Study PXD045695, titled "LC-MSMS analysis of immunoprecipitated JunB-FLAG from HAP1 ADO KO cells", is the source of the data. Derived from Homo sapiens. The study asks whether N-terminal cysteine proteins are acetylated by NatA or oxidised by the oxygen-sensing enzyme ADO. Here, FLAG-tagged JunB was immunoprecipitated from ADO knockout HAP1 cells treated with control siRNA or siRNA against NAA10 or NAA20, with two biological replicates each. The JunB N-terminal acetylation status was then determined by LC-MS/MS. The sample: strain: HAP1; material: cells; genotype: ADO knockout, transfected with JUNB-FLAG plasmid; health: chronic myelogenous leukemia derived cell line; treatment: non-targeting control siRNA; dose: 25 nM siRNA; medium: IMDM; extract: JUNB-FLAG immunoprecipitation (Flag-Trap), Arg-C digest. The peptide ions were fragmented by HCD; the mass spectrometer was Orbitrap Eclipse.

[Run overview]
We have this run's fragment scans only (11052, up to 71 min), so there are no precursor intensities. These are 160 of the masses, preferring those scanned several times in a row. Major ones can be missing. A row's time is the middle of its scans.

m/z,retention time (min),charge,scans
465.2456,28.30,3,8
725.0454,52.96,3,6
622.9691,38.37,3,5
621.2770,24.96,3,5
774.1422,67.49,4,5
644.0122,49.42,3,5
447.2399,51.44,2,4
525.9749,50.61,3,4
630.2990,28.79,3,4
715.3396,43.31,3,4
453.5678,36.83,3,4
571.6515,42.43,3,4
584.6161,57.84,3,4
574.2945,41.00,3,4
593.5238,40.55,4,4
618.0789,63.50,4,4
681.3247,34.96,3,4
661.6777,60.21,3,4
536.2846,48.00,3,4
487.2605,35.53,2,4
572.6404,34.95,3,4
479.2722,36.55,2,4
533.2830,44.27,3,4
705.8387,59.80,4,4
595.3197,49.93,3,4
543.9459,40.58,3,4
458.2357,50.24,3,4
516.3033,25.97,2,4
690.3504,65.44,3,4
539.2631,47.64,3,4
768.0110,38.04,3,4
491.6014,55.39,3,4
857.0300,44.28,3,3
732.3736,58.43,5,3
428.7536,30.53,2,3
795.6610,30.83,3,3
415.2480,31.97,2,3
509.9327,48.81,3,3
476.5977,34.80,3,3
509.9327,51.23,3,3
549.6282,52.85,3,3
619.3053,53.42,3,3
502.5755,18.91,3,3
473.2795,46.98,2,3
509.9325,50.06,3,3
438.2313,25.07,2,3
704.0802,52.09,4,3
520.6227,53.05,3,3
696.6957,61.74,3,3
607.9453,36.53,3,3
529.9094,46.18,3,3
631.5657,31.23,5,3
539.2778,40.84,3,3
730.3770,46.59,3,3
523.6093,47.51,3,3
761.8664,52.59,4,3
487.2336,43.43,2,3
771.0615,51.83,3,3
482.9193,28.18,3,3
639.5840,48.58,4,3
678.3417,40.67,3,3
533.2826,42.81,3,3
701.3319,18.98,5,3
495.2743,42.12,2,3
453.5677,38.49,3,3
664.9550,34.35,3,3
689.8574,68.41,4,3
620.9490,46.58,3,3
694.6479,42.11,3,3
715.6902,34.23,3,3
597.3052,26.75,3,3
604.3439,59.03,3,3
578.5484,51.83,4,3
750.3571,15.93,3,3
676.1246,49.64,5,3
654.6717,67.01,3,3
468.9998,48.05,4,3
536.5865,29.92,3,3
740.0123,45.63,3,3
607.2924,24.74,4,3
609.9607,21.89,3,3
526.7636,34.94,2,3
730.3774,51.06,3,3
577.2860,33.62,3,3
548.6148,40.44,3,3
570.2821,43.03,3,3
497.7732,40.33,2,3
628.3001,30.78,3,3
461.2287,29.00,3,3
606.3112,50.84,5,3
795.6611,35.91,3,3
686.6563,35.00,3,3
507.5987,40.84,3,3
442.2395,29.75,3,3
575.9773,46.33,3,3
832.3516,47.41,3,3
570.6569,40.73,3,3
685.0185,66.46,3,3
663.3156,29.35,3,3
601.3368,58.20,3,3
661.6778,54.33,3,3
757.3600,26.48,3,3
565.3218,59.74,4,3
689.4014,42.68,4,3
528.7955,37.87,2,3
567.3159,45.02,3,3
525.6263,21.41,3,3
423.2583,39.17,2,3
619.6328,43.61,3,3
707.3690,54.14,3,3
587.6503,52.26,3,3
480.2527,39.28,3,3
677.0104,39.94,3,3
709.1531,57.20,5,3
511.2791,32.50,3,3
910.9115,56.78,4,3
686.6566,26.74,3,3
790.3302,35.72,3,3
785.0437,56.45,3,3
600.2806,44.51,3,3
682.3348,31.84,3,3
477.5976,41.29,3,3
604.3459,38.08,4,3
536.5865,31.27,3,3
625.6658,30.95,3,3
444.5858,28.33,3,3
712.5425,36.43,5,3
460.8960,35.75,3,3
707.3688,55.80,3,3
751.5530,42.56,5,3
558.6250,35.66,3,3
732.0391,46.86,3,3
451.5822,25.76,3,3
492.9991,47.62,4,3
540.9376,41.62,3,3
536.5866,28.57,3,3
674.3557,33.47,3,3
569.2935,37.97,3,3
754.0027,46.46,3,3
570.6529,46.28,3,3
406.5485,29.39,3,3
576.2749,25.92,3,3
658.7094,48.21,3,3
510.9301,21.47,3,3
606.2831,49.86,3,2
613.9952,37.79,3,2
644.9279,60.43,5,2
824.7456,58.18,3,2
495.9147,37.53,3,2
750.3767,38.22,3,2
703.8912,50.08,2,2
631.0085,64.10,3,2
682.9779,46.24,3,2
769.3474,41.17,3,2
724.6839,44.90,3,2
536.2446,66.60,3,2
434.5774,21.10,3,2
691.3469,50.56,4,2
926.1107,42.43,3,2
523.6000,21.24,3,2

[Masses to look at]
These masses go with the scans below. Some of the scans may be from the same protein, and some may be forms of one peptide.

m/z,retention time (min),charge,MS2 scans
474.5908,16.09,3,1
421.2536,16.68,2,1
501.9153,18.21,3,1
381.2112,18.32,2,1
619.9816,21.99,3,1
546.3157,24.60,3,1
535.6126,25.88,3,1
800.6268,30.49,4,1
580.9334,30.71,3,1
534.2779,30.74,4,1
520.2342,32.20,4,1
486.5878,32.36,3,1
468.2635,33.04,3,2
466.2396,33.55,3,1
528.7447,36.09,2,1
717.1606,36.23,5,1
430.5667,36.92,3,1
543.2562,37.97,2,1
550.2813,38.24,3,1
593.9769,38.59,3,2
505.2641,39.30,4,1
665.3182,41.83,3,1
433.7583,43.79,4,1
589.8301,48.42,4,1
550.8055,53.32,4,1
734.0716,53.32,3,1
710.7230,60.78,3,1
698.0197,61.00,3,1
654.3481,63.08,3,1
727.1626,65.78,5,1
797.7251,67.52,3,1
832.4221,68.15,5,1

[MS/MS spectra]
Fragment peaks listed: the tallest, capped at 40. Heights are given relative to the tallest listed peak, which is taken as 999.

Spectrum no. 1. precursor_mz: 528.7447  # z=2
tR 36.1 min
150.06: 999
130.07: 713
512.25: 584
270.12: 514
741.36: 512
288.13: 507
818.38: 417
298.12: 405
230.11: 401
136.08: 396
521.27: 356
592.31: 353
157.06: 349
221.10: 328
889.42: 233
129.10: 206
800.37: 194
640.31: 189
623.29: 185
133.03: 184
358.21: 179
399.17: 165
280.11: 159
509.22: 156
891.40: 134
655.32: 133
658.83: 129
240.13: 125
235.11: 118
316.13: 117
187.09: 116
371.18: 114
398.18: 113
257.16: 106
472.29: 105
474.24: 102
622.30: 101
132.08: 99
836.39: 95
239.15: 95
Likeliest peptide: EWTQKYAM (confident)
Identified fragments: imm. Y at 136.08 | y1 at 150.06 | y2 at 221.10 | internal TQ at 230.11 | internal YA at 235.11 | internal QK at 257.16 | a2 at 288.13 | b2-H2O at 298.12 | b2 at 316.13 | internal TQK at 358.21 | y6²⁺ at 371.18 | b3-H2O at 399.17 | y4 at 512.25 | internal TQKY at 521.27 | y5-NH3 at 623.29 | y5 at 640.31 | b5-H2O at 655.32 | y6 at 741.36 | b6-H2O at 818.38 | b6 at 836.39 | b7-H2O at 889.42

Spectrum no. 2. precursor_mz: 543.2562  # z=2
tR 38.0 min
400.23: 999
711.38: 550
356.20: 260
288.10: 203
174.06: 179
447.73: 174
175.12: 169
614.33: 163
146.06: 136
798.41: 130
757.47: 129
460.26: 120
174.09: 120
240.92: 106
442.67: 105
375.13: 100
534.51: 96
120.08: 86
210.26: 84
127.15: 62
Likeliest peptide: (+42.01)-MNSPVDPGAR (confident)
Identified fragments: a1 at 146.06 | b1 at 174.06 | y1 at 175.12 | b2 at 288.10 | y7²⁺ at 356.20 | b3 at 375.13 | y4 at 400.23 | y9-H2O²⁺ at 447.73 | y6 at 614.33 | y7 at 711.38 | y8 at 798.41

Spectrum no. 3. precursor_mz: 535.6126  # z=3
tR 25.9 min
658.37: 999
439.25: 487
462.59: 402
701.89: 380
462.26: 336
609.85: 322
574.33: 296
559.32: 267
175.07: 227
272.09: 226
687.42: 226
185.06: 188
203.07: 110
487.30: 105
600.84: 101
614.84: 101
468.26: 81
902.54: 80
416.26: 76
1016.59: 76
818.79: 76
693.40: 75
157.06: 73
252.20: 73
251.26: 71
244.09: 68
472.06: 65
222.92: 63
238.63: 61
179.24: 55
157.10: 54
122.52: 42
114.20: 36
Likeliest peptide: DSSPTTNSKLSALQR (confident)
Identified fragments: a2 at 175.07 | b2-H2O at 185.06 | b2 at 203.07 | b3-H2O at 272.09 | y3 at 416.26 | y12³⁺ at 439.25 | y13³⁺ at 468.26 | y4 at 487.30 | y10²⁺ at 559.32 | y5 at 574.33 | y11-H2O²⁺ at 600.84 | y11²⁺ at 609.85 | y12²⁺ at 658.37 | y6 at 687.42 | y13²⁺ at 701.89 | y8 at 902.54 | y9 at 1016.59

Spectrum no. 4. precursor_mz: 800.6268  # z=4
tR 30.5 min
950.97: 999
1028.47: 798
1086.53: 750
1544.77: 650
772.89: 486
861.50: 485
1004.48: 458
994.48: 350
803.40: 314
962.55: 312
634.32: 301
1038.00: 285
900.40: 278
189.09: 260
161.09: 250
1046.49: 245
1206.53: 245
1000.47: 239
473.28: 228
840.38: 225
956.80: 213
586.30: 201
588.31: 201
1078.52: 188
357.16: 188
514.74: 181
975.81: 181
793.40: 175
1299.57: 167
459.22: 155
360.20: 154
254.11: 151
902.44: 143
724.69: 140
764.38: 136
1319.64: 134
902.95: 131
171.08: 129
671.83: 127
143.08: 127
Likeliest peptide: STSGPRPGC(+57.02)QPSSPC(+57.02)VPKLSNSDSQDIQGR (confident)
Identified fragments: a2 at 161.09 | b2-H2O at 171.08 | b2 at 189.09 | internal PC(+57.02)V at 357.16 | y3 at 360.20 | y4 at 473.28 | b10²⁺ at 514.74 | b6 at 586.30 | y5 at 588.31 | y17³⁺ at 634.32 | y20³⁺ at 724.69 | y14-NH3²⁺ at 764.38 | y14²⁺ at 772.89 | y7 at 803.40 | b9 at 900.40 | y16²⁺ at 902.44 | y17²⁺ at 950.97 | y18²⁺ at 994.48 | a10 at 1000.47 | y28³⁺ at 1004.48 | b10 at 1028.47 | y19²⁺ at 1038.00 | y20²⁺ at 1086.53 | y11 at 1206.53 | b13 at 1299.57 | y14 at 1544.77

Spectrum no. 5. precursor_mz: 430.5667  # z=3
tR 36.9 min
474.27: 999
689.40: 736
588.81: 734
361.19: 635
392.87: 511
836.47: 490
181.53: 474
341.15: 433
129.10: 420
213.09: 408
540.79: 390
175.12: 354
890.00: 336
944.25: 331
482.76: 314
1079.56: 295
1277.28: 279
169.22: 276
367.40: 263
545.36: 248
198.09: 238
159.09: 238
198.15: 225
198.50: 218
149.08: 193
Likeliest peptide: LPDQFSKLADR (confident)
Identified fragments: y1 at 175.12 | internal PD at 213.09 | internal PDQ at 341.15 | y3 at 361.19 | y10³⁺ at 392.87 | y4 at 474.27 | y8²⁺ at 482.76 | y10²⁺ at 588.81 | y6 at 689.40 | y7 at 836.47 | y9 at 1079.56

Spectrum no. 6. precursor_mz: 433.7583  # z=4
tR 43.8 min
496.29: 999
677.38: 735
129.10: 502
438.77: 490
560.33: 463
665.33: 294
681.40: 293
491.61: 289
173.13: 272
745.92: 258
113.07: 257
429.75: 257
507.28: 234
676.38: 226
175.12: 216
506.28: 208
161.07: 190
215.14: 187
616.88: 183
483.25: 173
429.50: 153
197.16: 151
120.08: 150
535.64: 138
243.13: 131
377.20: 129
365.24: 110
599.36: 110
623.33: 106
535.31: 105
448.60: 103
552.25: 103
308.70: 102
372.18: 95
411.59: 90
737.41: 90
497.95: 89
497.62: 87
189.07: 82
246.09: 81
Likeliest peptide: KIEEIKDFLLTARR (confident)
Identified fragments: imm. F at 120.08 | y1 at 175.12 | internal LT at 215.14 | internal IE at 243.13 | y5²⁺ at 308.70 | y6²⁺ at 365.24 | internal IEE at 372.18 | y10³⁺ at 411.59 | precursor-NH3⁴⁺ at 429.50 | precursor-NH3⁴⁺ M+1 at 429.75 | y7²⁺ at 438.77 | b4-NH3 at 483.25 | y8²⁺ at 496.29 | y12³⁺ at 497.62 | y12³⁺ M+1 at 497.95 | y13³⁺ at 535.31 | y13³⁺ M+1 at 535.64 | y9²⁺ at 560.33 | y5-NH3 at 599.36 | y10²⁺ at 616.88 | y11²⁺ at 681.40 | y12-NH3²⁺ at 737.41 | y12²⁺ at 745.92

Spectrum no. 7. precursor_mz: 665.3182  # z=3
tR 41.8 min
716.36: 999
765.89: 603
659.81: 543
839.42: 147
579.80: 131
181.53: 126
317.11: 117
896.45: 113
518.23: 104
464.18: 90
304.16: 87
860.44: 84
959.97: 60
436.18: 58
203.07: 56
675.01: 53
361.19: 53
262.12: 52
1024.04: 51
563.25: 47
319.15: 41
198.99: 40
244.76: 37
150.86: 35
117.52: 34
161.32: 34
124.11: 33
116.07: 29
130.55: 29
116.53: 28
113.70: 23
Likeliest peptide: SDNFVIC(+57.02)SVTGAGPREER (fairly confident)
Identified fragments: b2 at 203.07 | internal NF at 262.12 | y2 at 304.16 | b3 at 317.11 | internal NFV at 361.19 | a4 at 436.18 | b4 at 464.18 | b5 at 563.25 | y11²⁺ at 579.80 | y12²⁺ at 659.81 | y13²⁺ at 716.36 | y14²⁺ at 765.89 | y15²⁺ at 839.42 | y16²⁺ at 896.45

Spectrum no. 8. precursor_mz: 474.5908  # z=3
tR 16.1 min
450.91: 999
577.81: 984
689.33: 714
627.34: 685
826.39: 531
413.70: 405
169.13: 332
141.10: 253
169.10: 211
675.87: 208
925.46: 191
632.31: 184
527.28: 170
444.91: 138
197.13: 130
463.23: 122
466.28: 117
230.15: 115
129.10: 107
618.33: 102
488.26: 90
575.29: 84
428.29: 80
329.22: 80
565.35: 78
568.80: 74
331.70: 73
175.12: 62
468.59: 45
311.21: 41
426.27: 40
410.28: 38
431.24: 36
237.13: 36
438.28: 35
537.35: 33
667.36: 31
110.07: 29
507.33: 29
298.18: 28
Likeliest peptide: APVTKVHGGSGGAQR (confident)
Identified fragments: imm. H at 110.07 | a2 at 141.10 | b2 at 169.10 | internal PV-CO at 169.13 | y1 at 175.12 | internal PV at 197.13 | internal TK at 230.15 | internal VH at 237.13 | internal PVT at 298.18 | internal VTK-H2O at 311.21 | internal VTK at 329.22 | y9²⁺ at 413.70 | internal PVTK at 426.27 | internal VTKV at 428.29 | y4 at 431.24 | y14³⁺ at 450.91 | y10²⁺ at 463.23 | internal TKVH at 466.28 | precursor-H2O³⁺ at 468.59 | y5 at 488.26 | y11²⁺ at 527.28 | y12-H2O²⁺ at 568.80 | y6 at 575.29 | y12²⁺ at 577.81 | y13-H2O²⁺ at 618.33 | y13²⁺ at 627.34 | y7 at 632.31 | y14-NH3²⁺ at 667.36 | y14²⁺ at 675.87 | y8 at 689.33 | y9 at 826.39 | y10 at 925.46

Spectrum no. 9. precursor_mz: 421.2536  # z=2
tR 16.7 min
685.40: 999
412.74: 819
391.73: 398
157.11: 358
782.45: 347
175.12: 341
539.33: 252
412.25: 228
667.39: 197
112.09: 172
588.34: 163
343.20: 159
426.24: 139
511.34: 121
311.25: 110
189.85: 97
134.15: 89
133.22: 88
Likeliest peptide: RPATLQR (confident)
Identified fragments: imm. R-NH3 at 112.09 | y1-H2O at 157.11 | y1 at 175.12 | y6²⁺ at 343.20 | precursor-H2O²⁺ at 412.25 | precursor-NH3²⁺ at 412.74 | b4 at 426.24 | b5 at 539.33 | y5 at 588.34 | b6 at 667.39 | y6 at 685.40

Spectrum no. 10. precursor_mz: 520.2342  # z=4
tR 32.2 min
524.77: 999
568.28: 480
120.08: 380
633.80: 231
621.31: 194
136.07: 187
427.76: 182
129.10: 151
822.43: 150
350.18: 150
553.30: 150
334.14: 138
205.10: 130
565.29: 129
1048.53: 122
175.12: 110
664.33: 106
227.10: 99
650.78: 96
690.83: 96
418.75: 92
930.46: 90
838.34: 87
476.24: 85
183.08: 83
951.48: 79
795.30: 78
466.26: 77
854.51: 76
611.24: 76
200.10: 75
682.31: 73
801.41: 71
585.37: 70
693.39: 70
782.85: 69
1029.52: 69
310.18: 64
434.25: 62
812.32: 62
Likeliest peptide: FGEYNSNMSPEEKMMKR (confident)
Identified fragments: imm. F at 120.08 | imm. Y at 136.07 | y1 at 175.12 | b2 at 205.10 | internal PE at 227.10 | b3 at 334.14 | y8³⁺ at 350.18 | y3 at 434.25 | y7²⁺ at 476.24 | y8²⁺ at 524.77 | y4 at 565.29 | y9²⁺ at 568.28 | b5 at 611.24 | y10²⁺ at 633.80 | y11-NH3²⁺ at 682.31 | y11²⁺ at 690.83 | y5 at 693.39 | y13-NH3²⁺ at 782.85 | b7-NH3 at 795.30 | b7 at 812.32 | y6 at 822.43 | y7 at 951.48 | y8 at 1048.53

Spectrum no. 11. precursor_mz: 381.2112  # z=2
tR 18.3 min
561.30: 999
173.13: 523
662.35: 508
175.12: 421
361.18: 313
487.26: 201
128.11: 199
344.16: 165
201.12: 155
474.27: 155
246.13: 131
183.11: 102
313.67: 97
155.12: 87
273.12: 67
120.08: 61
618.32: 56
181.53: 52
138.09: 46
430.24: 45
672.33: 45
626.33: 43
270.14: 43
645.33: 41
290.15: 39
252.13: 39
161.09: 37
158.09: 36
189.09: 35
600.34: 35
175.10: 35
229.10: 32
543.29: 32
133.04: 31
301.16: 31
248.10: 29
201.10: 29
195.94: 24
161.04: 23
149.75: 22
Likeliest peptide: VTSIADR (confident)
Identified fragments: y1-NH3 at 158.09 | internal TS-CO at 161.09 | a2 at 173.13 | y1 at 175.12 | b2-H2O at 183.11 | internal TS at 189.09 | b2 at 201.12 | b3-H2O at 270.14 | y2-NH3 at 273.12 | y2 at 290.15 | y3-NH3 at 344.16 | y3 at 361.18 | y4 at 474.27 | y5-H2O at 543.29 | y5 at 561.30 | y6 at 662.35

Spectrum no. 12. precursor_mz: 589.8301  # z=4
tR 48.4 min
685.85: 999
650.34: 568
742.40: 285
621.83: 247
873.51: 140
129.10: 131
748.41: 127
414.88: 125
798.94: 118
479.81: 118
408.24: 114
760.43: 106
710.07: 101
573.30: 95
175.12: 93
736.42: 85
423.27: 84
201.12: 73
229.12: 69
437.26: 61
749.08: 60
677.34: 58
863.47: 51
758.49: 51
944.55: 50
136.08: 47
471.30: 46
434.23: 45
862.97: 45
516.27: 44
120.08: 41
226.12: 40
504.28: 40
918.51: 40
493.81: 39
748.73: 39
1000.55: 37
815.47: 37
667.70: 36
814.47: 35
Likeliest peptide: LDKFKQLLAGPNTDLEELRR (confident)
Identified fragments: imm. F at 120.08 | y1 at 175.12 | a2 at 201.12 | internal AGP at 226.12 | b2 at 229.12 | y6²⁺ at 408.24 | y10³⁺ at 414.88 | b7²⁺ at 437.26 | b8²⁺ at 493.81 | b4 at 504.28 | y8²⁺ at 516.27 | y9²⁺ at 573.30 | y10²⁺ at 621.83 | y11²⁺ at 650.34 | y12-NH3²⁺ at 677.34 | y12²⁺ at 685.85 | y18³⁺ at 710.07 | y13²⁺ at 742.40 | y19³⁺ at 748.41 | b6 at 760.43 | y14²⁺ at 798.94 | y6 at 815.47 | y15²⁺ at 862.97 | b7 at 873.51 | y16-NH3²⁺ at 918.51 | y17²⁺ at 1000.55

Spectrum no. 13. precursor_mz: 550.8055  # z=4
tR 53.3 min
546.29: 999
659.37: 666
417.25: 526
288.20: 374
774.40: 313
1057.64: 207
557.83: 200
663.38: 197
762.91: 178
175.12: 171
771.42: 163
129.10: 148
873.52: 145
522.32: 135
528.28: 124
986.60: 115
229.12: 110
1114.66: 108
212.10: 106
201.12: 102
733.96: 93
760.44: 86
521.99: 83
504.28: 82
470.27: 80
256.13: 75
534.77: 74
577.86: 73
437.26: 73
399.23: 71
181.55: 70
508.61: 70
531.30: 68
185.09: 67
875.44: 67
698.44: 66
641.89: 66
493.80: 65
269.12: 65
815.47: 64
Compared with scan 12, this peptide measures about 156.10 Da lighter. Shared peaks include scan 12's b2, b4, b6, b7, b7²⁺, b8²⁺ and y1. Shifted by that mass: scan 12's y6 to 659.37 (y5 here).
Likeliest peptide: LDKFKQLLAGPNTDLEELR (confident)
Identified fragments: y1 at 175.12 | a2 at 201.12 | internal PN at 212.10 | b2 at 229.12 | internal GPN at 269.12 | y2 at 288.20 | y3-H2O at 399.23 | y3 at 417.25 | b7²⁺ at 437.26 | b8²⁺ at 493.80 | b4 at 504.28 | y4-H2O at 528.28 | y9-H2O²⁺ at 534.77 | y4 at 546.29 | b10²⁺ at 557.83 | y5 at 659.37 | b12²⁺ at 663.38 | b6 at 760.44 | b14-NH3²⁺ at 762.91 | b14²⁺ at 771.42 | y6 at 774.40 | b7 at 873.52 | y7 at 875.44 | b8 at 986.60 | b9 at 1057.64 | b10 at 1114.66

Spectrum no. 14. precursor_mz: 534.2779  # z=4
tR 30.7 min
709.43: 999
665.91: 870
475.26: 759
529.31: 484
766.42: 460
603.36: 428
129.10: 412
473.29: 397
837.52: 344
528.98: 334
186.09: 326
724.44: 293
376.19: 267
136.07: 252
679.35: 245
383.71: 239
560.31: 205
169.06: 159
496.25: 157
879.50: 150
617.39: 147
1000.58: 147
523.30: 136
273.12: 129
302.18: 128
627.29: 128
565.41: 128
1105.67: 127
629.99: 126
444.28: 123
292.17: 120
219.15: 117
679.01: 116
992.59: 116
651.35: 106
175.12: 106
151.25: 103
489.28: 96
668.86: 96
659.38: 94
Likeliest peptide: VFNIMREKNPDMVAGEKR (fairly confident)
Identified fragments: y1 at 175.12 | a2 at 219.15 | y4 at 489.28 | y5 at 560.31 | y16³⁺ at 629.99 | y6 at 659.38 | y17³⁺ at 679.01 | y17³⁺ M+1 at 679.35

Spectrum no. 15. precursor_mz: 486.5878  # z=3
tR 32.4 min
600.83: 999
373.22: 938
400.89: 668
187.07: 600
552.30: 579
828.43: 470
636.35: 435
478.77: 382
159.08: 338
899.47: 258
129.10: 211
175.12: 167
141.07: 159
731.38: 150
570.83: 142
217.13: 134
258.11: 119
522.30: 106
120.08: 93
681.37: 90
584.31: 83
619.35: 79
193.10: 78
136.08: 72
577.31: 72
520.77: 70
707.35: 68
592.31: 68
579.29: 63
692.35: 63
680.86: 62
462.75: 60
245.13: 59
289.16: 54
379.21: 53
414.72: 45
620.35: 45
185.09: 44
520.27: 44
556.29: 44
Likeliest peptide: GEAPFAQRIDPTR (confident)
Identified fragments: imm. F at 120.08 | a2 at 159.08 | y1 at 175.12 | b2 at 187.07 | internal PF-CO at 217.13 | internal PF at 245.13 | b3 at 258.11 | y3 at 373.22 | y10³⁺ at 400.89 | y8²⁺ at 478.77 | y9²⁺ at 552.30 | y10-NH3²⁺ at 592.31 | y10²⁺ at 600.83 | y11²⁺ at 636.35 | y12-NH3²⁺ at 692.35

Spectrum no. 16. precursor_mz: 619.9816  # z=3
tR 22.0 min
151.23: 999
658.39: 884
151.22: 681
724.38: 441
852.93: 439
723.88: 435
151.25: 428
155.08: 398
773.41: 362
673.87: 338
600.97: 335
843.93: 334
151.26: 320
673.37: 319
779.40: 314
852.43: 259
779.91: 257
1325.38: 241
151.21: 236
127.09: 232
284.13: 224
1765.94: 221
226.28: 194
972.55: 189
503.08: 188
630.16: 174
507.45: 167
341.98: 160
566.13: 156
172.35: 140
Likeliest peptide: GPEQTSGQTAKDPSVSIR (fairly confident)
Identified fragments: a2 at 127.09 | b2 at 155.08 | b3 at 284.13 | y17³⁺ at 600.97 | y6 at 658.39 | y13²⁺ at 673.37 | y13²⁺ M+1 at 673.87 | y14²⁺ at 723.88 | y14²⁺ M+1 at 724.38 | y7 at 773.41 | y15-NH3²⁺ at 779.40 | y16-NH3²⁺ at 843.93 | y16²⁺ at 852.43 | y16²⁺ M+1 at 852.93 | y9 at 972.55

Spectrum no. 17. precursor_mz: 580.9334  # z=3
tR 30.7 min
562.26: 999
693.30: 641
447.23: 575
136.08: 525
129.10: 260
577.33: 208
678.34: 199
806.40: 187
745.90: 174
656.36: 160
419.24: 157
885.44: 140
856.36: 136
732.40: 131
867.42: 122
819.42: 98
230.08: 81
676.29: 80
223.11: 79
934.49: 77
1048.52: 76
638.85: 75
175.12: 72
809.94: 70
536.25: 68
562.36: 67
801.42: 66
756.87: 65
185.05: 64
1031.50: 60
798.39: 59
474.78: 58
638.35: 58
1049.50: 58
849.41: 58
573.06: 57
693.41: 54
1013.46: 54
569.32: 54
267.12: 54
Likeliest peptide: DNPKIETSYMDGTNR (confident)
Identified fragments: imm. Y at 136.08 | y1 at 175.12 | b2 at 230.08 | y4 at 447.23 | y5 at 562.26 | internal PKIETS at 656.36 | b12²⁺ at 676.29 | y6 at 693.30 | b7 at 798.39 | y7 at 856.36 | b8-H2O at 867.42 | b8 at 885.44

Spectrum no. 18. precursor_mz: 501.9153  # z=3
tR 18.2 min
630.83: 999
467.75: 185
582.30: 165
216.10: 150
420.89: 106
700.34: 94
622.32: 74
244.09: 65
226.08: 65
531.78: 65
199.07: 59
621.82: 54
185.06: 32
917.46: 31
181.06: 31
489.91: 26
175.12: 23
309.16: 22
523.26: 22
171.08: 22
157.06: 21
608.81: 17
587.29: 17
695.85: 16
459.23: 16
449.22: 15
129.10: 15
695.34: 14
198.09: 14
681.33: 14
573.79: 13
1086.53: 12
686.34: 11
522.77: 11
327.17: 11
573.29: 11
Likeliest peptide: NEPTQPRQSGSFR (confident)
Identified fragments: y1 at 175.12 | a2 at 216.10 | b2-H2O at 226.08 | b2 at 244.09 | internal PTQ-H2O at 309.16 | internal PTQ at 327.17 | y11³⁺ at 420.89 | y8-NH3²⁺ at 459.23 | y8²⁺ at 467.75 | y9-H2O²⁺ at 522.77 | y9-NH3²⁺ at 523.26 | y9²⁺ at 531.78 | y10-H2O²⁺ at 573.29 | y10-NH3²⁺ at 573.79 | y10²⁺ at 582.30 | y11-H2O²⁺ at 621.82 | y11-NH3²⁺ at 622.32 | y11²⁺ at 630.83 | y6 at 681.33 | y12-H2O²⁺ at 686.34 | y12²⁺ at 695.34 | y12²⁺ M+1 at 695.85 | y8-NH3 at 917.46

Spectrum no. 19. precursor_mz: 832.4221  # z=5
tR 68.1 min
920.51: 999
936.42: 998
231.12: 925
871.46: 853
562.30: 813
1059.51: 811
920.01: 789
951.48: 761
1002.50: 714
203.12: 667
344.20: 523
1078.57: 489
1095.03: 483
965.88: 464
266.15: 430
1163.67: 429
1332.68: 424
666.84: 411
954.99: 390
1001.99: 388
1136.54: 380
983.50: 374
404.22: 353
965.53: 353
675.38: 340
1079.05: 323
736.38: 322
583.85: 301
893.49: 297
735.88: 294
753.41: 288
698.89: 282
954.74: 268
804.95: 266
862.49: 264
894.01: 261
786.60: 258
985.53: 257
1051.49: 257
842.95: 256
Likeliest peptide: MVLVGDVKDRVAILVDDMADTC(+57.02)GTIC(+57.02)HAADKLLSAGATR (fairly confident)
Identified fragments: a2 at 203.12 | b2 at 231.12 | b3 at 344.20 | y4 at 404.22 | y6 at 562.30 | y7 at 675.38 | y14²⁺ at 735.88 | y14²⁺ M+1 at 736.38 | y16²⁺ at 842.95 | b16²⁺ at 862.49 | y17²⁺ at 871.46 | b17²⁺ at 920.01 | b17²⁺ M+1 at 920.51 | y18²⁺ at 951.48 | b18²⁺ at 985.53 | y19²⁺ at 1001.99 | y19²⁺ M+1 at 1002.50 | y20²⁺ at 1059.51 | b20²⁺ at 1078.57 | y21²⁺ at 1095.03

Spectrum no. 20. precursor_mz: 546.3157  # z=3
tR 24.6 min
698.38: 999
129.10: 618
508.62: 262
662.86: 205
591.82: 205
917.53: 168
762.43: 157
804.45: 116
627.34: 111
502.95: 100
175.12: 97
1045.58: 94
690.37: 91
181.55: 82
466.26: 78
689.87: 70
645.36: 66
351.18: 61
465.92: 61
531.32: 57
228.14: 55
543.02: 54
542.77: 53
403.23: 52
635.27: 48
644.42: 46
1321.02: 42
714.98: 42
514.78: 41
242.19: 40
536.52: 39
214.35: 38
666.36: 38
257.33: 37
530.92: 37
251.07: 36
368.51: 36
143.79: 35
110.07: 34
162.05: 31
Likeliest peptide: IKAAAHQLC(+57.02)LKIDR (confident)
Identified fragments: imm. H at 110.07 | y1 at 175.12 | b2 at 242.19 | internal AAAH at 351.18 | y3 at 403.23 | y12³⁺ at 465.92 | y12³⁺ M+1 at 466.26 | y13³⁺ at 508.62 | y8-NH3²⁺ at 514.78 | y4 at 531.32 | y9²⁺ at 591.82 | y10²⁺ at 627.34 | y5 at 644.42 | y11²⁺ at 662.86 | y12-NH3²⁺ at 689.87 | y12-NH3²⁺ M+1 at 690.37 | y12²⁺ at 698.38 | y13²⁺ at 762.43 | y6 at 804.45 | y7 at 917.53 | y8 at 1045.58

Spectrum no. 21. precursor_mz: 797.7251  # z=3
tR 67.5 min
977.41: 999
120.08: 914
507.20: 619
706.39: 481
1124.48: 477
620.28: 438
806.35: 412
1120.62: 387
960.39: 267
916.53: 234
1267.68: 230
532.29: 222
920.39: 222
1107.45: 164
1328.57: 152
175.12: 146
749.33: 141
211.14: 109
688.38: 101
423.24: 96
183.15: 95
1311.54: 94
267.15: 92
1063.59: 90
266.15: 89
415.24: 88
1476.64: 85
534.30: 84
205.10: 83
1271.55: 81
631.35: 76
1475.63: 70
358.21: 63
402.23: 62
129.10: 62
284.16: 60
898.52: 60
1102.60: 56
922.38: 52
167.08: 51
Likeliest peptide: KFFPSVPLFGFFGNGEIGC(+57.02)DR (confident)
Identified fragments: imm. F at 120.08 | y1 at 175.12 | internal PL-CO at 183.15 | internal FG at 205.10 | internal PL at 211.14 | internal PSV-H2O at 266.15 | internal PSV at 284.16 | internal PLF at 358.21 | b7²⁺ at 402.23 | internal PLFG at 415.24 | b3 at 423.24 | y4 at 507.20 | y5 at 620.28 | b6-H2O at 688.38 | b6 at 706.39 | y6 at 749.33 | y7 at 806.35 | b8-H2O at 898.52 | b8 at 916.53 | y8 at 920.39 | y9-NH3 at 960.39 | y9 at 977.41 | b9 at 1063.59 | b10-H2O at 1102.60 | y10-NH3 at 1107.45 | b10 at 1120.62 | y10 at 1124.48 | b11 at 1267.68 | y11 at 1271.55 | y12-NH3 at 1311.54 | y12 at 1328.57 | y13 at 1475.63 | y13 M+1 at 1476.64

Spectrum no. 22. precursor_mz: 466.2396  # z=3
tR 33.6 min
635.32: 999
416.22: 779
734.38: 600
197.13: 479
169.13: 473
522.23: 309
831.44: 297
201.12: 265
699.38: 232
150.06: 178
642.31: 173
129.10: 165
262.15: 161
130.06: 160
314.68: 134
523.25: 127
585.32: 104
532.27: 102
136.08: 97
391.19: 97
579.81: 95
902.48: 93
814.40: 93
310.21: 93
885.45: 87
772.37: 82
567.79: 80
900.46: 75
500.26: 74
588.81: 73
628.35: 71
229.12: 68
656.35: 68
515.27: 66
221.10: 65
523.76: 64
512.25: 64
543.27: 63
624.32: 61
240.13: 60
Likeliest peptide: IAREWTQKYAM (tentative); LAREWTQKYAM (tentative)
Identified fragments, taking the likeliest candidate: imm. Y at 136.08 | y1 at 150.06 | y2 at 221.10 | y4 at 512.25 | b9-H2O²⁺ at 579.81 | b9²⁺ at 588.81 | b10²⁺ at 624.32 | y10²⁺ at 642.31 | b5 at 656.35 | b7 at 885.45

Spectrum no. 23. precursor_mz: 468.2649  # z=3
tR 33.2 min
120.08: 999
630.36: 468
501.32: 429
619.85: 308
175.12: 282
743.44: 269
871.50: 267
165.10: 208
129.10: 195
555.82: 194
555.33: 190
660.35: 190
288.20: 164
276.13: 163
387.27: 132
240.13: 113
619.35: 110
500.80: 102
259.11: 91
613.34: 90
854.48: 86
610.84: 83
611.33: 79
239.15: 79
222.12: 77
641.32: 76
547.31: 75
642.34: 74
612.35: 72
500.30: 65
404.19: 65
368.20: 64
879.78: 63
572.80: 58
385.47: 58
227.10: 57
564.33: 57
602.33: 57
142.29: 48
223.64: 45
Likeliest peptide: FQQKQIENVLR (confident)
Identified fragments: imm. F at 120.08 | y1 at 175.12 | b2-NH3 at 259.11 | b2 at 276.13 | y2 at 288.20 | y3 at 387.27 | b3 at 404.19 | y8²⁺ at 500.30 | y4 at 501.32 | y9-H2O²⁺ at 555.33 | y9-NH3²⁺ at 555.82 | y9²⁺ at 564.33 | y5-H2O at 612.35 | y5-NH3 at 613.34 | y10-H2O²⁺ at 619.35 | y10-NH3²⁺ at 619.85 | y5 at 630.36 | b5-H2O at 642.34 | b5 at 660.35 | y6 at 743.44 | y7-NH3 at 854.48 | y7 at 871.50

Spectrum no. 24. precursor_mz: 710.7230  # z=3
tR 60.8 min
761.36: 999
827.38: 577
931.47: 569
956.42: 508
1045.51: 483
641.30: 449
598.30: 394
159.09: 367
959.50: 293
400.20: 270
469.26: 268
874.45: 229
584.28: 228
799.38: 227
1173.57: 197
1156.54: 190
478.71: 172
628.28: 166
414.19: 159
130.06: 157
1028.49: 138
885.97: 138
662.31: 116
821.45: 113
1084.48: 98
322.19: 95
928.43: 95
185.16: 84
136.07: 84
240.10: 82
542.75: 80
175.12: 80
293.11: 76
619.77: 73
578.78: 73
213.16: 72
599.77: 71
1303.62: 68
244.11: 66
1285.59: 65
Likeliest peptide: VLFETDLVNPRGIVTDSVR (tentative)
Identified fragments: y1 at 175.12 | a2 at 185.16 | b2 at 213.16 | y15²⁺ at 821.45 | y16²⁺ at 885.97 | y17²⁺ at 959.50

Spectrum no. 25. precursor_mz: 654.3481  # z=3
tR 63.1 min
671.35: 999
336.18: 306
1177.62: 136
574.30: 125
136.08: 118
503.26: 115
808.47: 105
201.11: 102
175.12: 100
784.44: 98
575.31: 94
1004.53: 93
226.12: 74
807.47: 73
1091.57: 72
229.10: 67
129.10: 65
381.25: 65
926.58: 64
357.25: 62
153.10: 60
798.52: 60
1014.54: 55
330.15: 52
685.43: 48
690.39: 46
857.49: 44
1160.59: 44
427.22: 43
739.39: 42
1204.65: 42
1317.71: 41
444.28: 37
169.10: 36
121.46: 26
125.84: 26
Likeliest peptide: PMTWKLLSGYLPANVDR (confident)
Identified fragments: imm. Y at 136.08 | internal PA at 169.10 | y1 at 175.12 | a2 at 201.11 | b2 at 229.10 | b3 at 330.15 | y6²⁺ at 336.18 | y4 at 503.26 | y5 at 574.30 | y6 at 671.35 | b6-H2O at 739.39 | y7 at 784.44 | y9 at 1004.53 | b9 at 1014.54 | y10 at 1091.57 | b10-NH3 at 1160.59 | b10 at 1177.62 | y11 at 1204.65 | y12 at 1317.71

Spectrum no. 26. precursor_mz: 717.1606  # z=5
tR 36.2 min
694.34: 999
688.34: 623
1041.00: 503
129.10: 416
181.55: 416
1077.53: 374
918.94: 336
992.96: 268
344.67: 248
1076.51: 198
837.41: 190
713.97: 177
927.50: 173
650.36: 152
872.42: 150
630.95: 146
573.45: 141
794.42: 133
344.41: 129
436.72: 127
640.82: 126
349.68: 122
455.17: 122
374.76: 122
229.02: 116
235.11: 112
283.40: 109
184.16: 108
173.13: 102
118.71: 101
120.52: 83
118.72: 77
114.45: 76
Likeliest peptide: DFKPSKQAGLSSAIAPFSSDSPRPTHPSPQSSNR (tentative)
Identified fragments: a2 at 235.11 | y6²⁺ at 344.67 | y8²⁺ at 436.72 | y6 at 688.34 | y19³⁺ at 694.34 | y24³⁺ at 837.41 | y8 at 872.42 | y17²⁺ at 918.94 | y19²⁺ at 1041.00 | y20²⁺ at 1076.51

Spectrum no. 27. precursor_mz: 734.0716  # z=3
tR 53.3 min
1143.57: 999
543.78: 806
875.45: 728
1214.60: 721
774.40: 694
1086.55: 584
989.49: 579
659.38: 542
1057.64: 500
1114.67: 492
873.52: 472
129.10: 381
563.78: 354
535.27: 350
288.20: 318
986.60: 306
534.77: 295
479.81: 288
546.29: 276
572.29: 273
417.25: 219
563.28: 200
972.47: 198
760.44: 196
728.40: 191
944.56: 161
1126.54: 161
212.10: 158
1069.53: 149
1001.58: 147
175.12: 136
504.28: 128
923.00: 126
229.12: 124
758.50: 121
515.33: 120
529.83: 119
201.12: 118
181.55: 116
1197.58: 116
Same neutral mass as scan 13, at another charge and at about the same time. Shared peaks include that scan's b10, y1, y2, y3, y4, y5, y6 and y7.
Likeliest peptide: LDKFKQLLAGPNTDLEELR (confident)
Identified fragments: y1 at 175.12 | a2 at 201.12 | internal PN at 212.10 | b2 at 229.12 | y2 at 288.20 | y3 at 417.25 | b4 at 504.28 | y9-H2O²⁺ at 534.77 | y9-NH3²⁺ at 535.27 | y9²⁺ at 543.78 | y4 at 546.29 | y10-H2O²⁺ at 563.28 | y10-NH3²⁺ at 563.78 | y10²⁺ at 572.29 | y5 at 659.38 | b6 at 760.44 | y6 at 774.40 | b7 at 873.52 | y7 at 875.45 | y8-NH3 at 972.47 | y8 at 989.49 | b9 at 1057.64 | y9 at 1086.55 | b10 at 1114.67 | y10-NH3 at 1126.54 | y10 at 1143.57 | y11-NH3 at 1197.58 | y11 at 1214.60

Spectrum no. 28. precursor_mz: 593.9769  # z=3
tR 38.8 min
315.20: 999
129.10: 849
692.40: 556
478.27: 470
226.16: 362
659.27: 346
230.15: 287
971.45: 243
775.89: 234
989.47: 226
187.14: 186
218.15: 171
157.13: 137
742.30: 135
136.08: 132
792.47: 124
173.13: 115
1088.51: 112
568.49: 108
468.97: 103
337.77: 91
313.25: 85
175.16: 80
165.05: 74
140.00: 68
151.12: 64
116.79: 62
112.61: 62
Likeliest peptide: TKPPEGYDTVTLYPKA (fairly confident)
Identified fragments: imm. Y at 136.08 | y2 at 218.15 | internal KP at 226.16 | b2 at 230.15 | y3 at 315.20 | y4 at 478.27 | internal PPEGYD at 659.27 | y6 at 692.40 | y14²⁺ at 775.89 | b9-H2O at 971.45 | b9 at 989.47 | b10 at 1088.51

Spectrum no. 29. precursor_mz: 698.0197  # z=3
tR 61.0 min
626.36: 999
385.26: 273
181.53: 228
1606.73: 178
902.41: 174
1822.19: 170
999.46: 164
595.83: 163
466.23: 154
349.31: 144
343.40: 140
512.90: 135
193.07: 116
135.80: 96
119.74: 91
Likeliest peptide: SGGGTGWGELPPAAEVPGPLSR (tentative)
Identified fragments: internal PPAAE at 466.23 | y12²⁺ at 595.83 | y6 at 626.36 | b10 at 902.41 | b11 at 999.46

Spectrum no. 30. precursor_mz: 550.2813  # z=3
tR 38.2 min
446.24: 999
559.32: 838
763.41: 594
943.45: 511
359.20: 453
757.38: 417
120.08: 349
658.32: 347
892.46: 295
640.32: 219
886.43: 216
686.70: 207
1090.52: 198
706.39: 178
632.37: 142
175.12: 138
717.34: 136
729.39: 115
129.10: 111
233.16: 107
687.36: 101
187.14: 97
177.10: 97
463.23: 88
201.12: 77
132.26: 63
Likeliest peptide: TPRSESVEGFLSPSR (confident)
Identified fragments: imm. F at 120.08 | y1 at 175.12 | internal LS at 201.12 | y3 at 359.20 | y4 at 446.24 | b9-H2O²⁺ at 463.23 | y5 at 559.32 | b6 at 658.32 | y6 at 706.39 | a7 at 729.39 | b7 at 757.38 | y7 at 763.41 | b8 at 886.43 | y8 at 892.46 | b9 at 943.45 | b10 at 1090.52

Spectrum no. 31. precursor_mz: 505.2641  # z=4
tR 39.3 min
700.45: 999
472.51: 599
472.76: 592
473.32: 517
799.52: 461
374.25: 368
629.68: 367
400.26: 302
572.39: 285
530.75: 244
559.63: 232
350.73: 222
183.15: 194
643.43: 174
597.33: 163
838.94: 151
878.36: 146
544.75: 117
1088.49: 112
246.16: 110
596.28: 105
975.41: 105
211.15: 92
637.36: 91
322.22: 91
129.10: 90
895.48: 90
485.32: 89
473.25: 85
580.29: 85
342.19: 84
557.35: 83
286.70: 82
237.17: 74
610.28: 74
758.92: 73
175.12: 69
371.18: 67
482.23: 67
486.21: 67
Likeliest peptide: MPLC(+57.02)DKC(+57.02)GSGIVGAVVKAR (confident)
Identified fragments: y1 at 175.12 | internal PL-CO at 183.15 | internal PL at 211.15 | y4²⁺ at 237.17 | y2 at 246.16 | y5²⁺ at 286.70 | y6²⁺ at 322.22 | b3 at 342.19 | y7²⁺ at 350.73 | internal PLC(+57.02) at 371.18 | y3 at 374.25 | y8²⁺ at 400.26 | y18⁴⁺ at 472.51 | y18⁴⁺ M+1 at 472.76 | y4 at 473.32 | y10²⁺ at 485.32 | internal PLC(+57.02)D at 486.21 | y12²⁺ at 557.35 | y16³⁺ at 559.63 | y5 at 572.39 | y17³⁺ at 597.33 | b11²⁺ at 610.28 | y18³⁺ at 629.68 | y13²⁺ at 637.36 | y6 at 643.43 | y7 at 700.45 | y15²⁺ at 758.92 | y8 at 799.52 | y16²⁺ at 838.94 | y17²⁺ at 895.48

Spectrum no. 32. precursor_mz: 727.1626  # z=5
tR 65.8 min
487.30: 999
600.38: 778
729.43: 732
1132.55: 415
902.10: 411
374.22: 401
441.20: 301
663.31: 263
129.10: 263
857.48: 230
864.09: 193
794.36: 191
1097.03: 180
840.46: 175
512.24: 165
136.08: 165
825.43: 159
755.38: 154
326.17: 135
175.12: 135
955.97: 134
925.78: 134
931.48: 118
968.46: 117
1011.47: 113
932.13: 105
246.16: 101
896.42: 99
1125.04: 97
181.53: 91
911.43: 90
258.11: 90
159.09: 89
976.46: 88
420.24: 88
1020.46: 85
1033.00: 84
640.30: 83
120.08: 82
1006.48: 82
Likeliest peptide: KAGYQDMPEYENFKHLLQAPLDDAQEILQAR (confident)
Identified fragments: b3-H2O²⁺ at 120.08 | imm. Y at 136.08 | y1 at 175.12 | y2 at 246.16 | internal QE at 258.11 | internal PLD at 326.17 | y3 at 374.22 | y7-H2O²⁺ at 420.24 | internal PLDD at 441.20 | y4 at 487.30 | internal PLDDA at 512.24 | y5 at 600.38 | internal PLDDAQ at 640.30 | b6 at 663.31 | y6 at 729.43 | b19³⁺ at 755.38 | b7 at 794.36 | b21³⁺ at 825.43 | y7-NH3 at 840.46 | y7 at 857.48 | b23³⁺ at 902.10 | b24³⁺ at 925.78 | b25³⁺ at 968.46 | b16²⁺ at 976.46 | b26³⁺ at 1011.47 | b9 at 1020.46 | b17²⁺ at 1033.00 | b18²⁺ at 1097.03 | b19²⁺ at 1132.55

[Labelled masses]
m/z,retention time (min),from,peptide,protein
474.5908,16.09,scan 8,APVTKVHGGSGGAQR,PDLIM3
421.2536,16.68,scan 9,RPATLQR,TBC1D22A
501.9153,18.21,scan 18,NEPTQPRQSGSFR,PDLIM3
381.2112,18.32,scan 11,VTSIADR,PRPS1 (or a close relative)
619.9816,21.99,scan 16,GPEQTSGQTAKDPSVSIR,BOD1L1
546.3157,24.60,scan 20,IKAAAHQLC(+57.02)LKIDR,PDLIM3
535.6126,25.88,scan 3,DSSPTTNSKLSALQR,EIF4ENIF1
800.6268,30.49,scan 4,STSGPRPGC(+57.02)QPSSPC(+57.02)VPKLSNSDSQDIQGR,TRAFD1
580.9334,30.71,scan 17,DNPKIETSYMDGTNR,NID1
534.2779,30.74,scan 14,VFNIMREKNPDMVAGEKR,EIF2S2
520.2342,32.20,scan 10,FGEYNSNMSPEEKMMKR,NOP14
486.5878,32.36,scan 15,GEAPFAQRIDPTR,COA3
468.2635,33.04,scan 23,FQQKQIENVLR,EIF2S2
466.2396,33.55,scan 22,IAREWTQKYAM (I or L uncertain),UBE2D2 (or a close relative)
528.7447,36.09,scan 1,EWTQKYAM,UBE2D2 (or a close relative)
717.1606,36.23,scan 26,DFKPSKQAGLSSAIAPFSSDSPRPTHPSPQSSNR (uncertain),"CAMSAP2, if the peptide is right"
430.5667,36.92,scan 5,LPDQFSKLADR,RAPGEF6
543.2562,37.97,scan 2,(+42.01)-MNSPVDPGAR,RAPGEF6
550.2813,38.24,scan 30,TPRSESVEGFLSPSR,CAMSAP2
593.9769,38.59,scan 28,TKPPEGYDTVTLYPKA,PDLIM3
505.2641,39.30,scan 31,MPLC(+57.02)DKC(+57.02)GSGIVGAVVKAR,PDLIM3
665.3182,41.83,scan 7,SDNFVIC(+57.02)SVTGAGPREER,BOD1L1
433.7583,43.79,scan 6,KIEEIKDFLLTARR,RPL38
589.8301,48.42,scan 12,LDKFKQLLAGPNTDLEELRR,TBC1D22A
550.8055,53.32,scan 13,LDKFKQLLAGPNTDLEELR,TBC1D22A
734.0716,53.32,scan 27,LDKFKQLLAGPNTDLEELR,TBC1D22A
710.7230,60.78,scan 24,VLFETDLVNPRGIVTDSVR (uncertain),"NID1, if the peptide is right"
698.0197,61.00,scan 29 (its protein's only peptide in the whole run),SGGGTGWGELPPAAEVPGPLSR (uncertain),"CCDC120, if the peptide is right (rests on one peptide)"
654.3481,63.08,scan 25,PMTWKLLSGYLPANVDR,TBC1D22A
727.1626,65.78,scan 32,KAGYQDMPEYENFKHLLQAPLDDAQEILQAR,SEC23B
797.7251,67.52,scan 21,KFFPSVPLFGFFGNGEIGC(+57.02)DR,FBXO22
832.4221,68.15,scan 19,MVLVGDVKDRVAILVDDMADTC(+57.02)GTIC(+57.02)HAADKLLSAGATR,PRPS1

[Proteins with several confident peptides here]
- Scans 1 and 22: 2 peptides of Ubiquitin-conjugating enzyme E2 D2 (UBE2D2, P62837). These scans cover residues 137-147 of its 147 residues. Each could also come from a close relative.
- Scans 2 and 5: 2 peptides of Rap guanine nucleotide exchange factor 6 (RAPGEF6, Q8TEU7). These scans cover residues 1-10 and 811-821 of its 1601 residues.
- Scans 7 and 16: 2 peptides of Biorientation of chromosomes in cell division protein 1-like 1 (BOD1L1, Q8NFC6). These scans cover residues 1736-1753 and 2507-2524 of its 3051 residues.
- Scans 8, 18, 20, 28 and 31: 5 peptides of PDZ and LIM domain protein 3 (PDLIM3, Q53GG5). These scans cover residues 69-82, 242-254, 276-309 and 349-364 of its 364 residues.
- Scans 9, 12, 13, 25 and 27: 4 peptides of TBC1 domain family member 22A (TBC1D22A, Q8WUA7). These scans cover residues 198-217 and 229-252 of its 517 residues.
- Scans 11 and 19: 2 peptides of Ribose-phosphate pyrophosphokinase 1 (PRPS1, P60891). These scans cover residues 178-184 and 205-243 of its 318 residues. 1 of the peptides could also come from a close relative.
- Scans 14 and 23: 2 peptides of Eukaryotic translation initiation factor 2 subunit 2 (EIF2S2, P20042). These scans cover residues 183-200 and 262-272 of its 333 residues.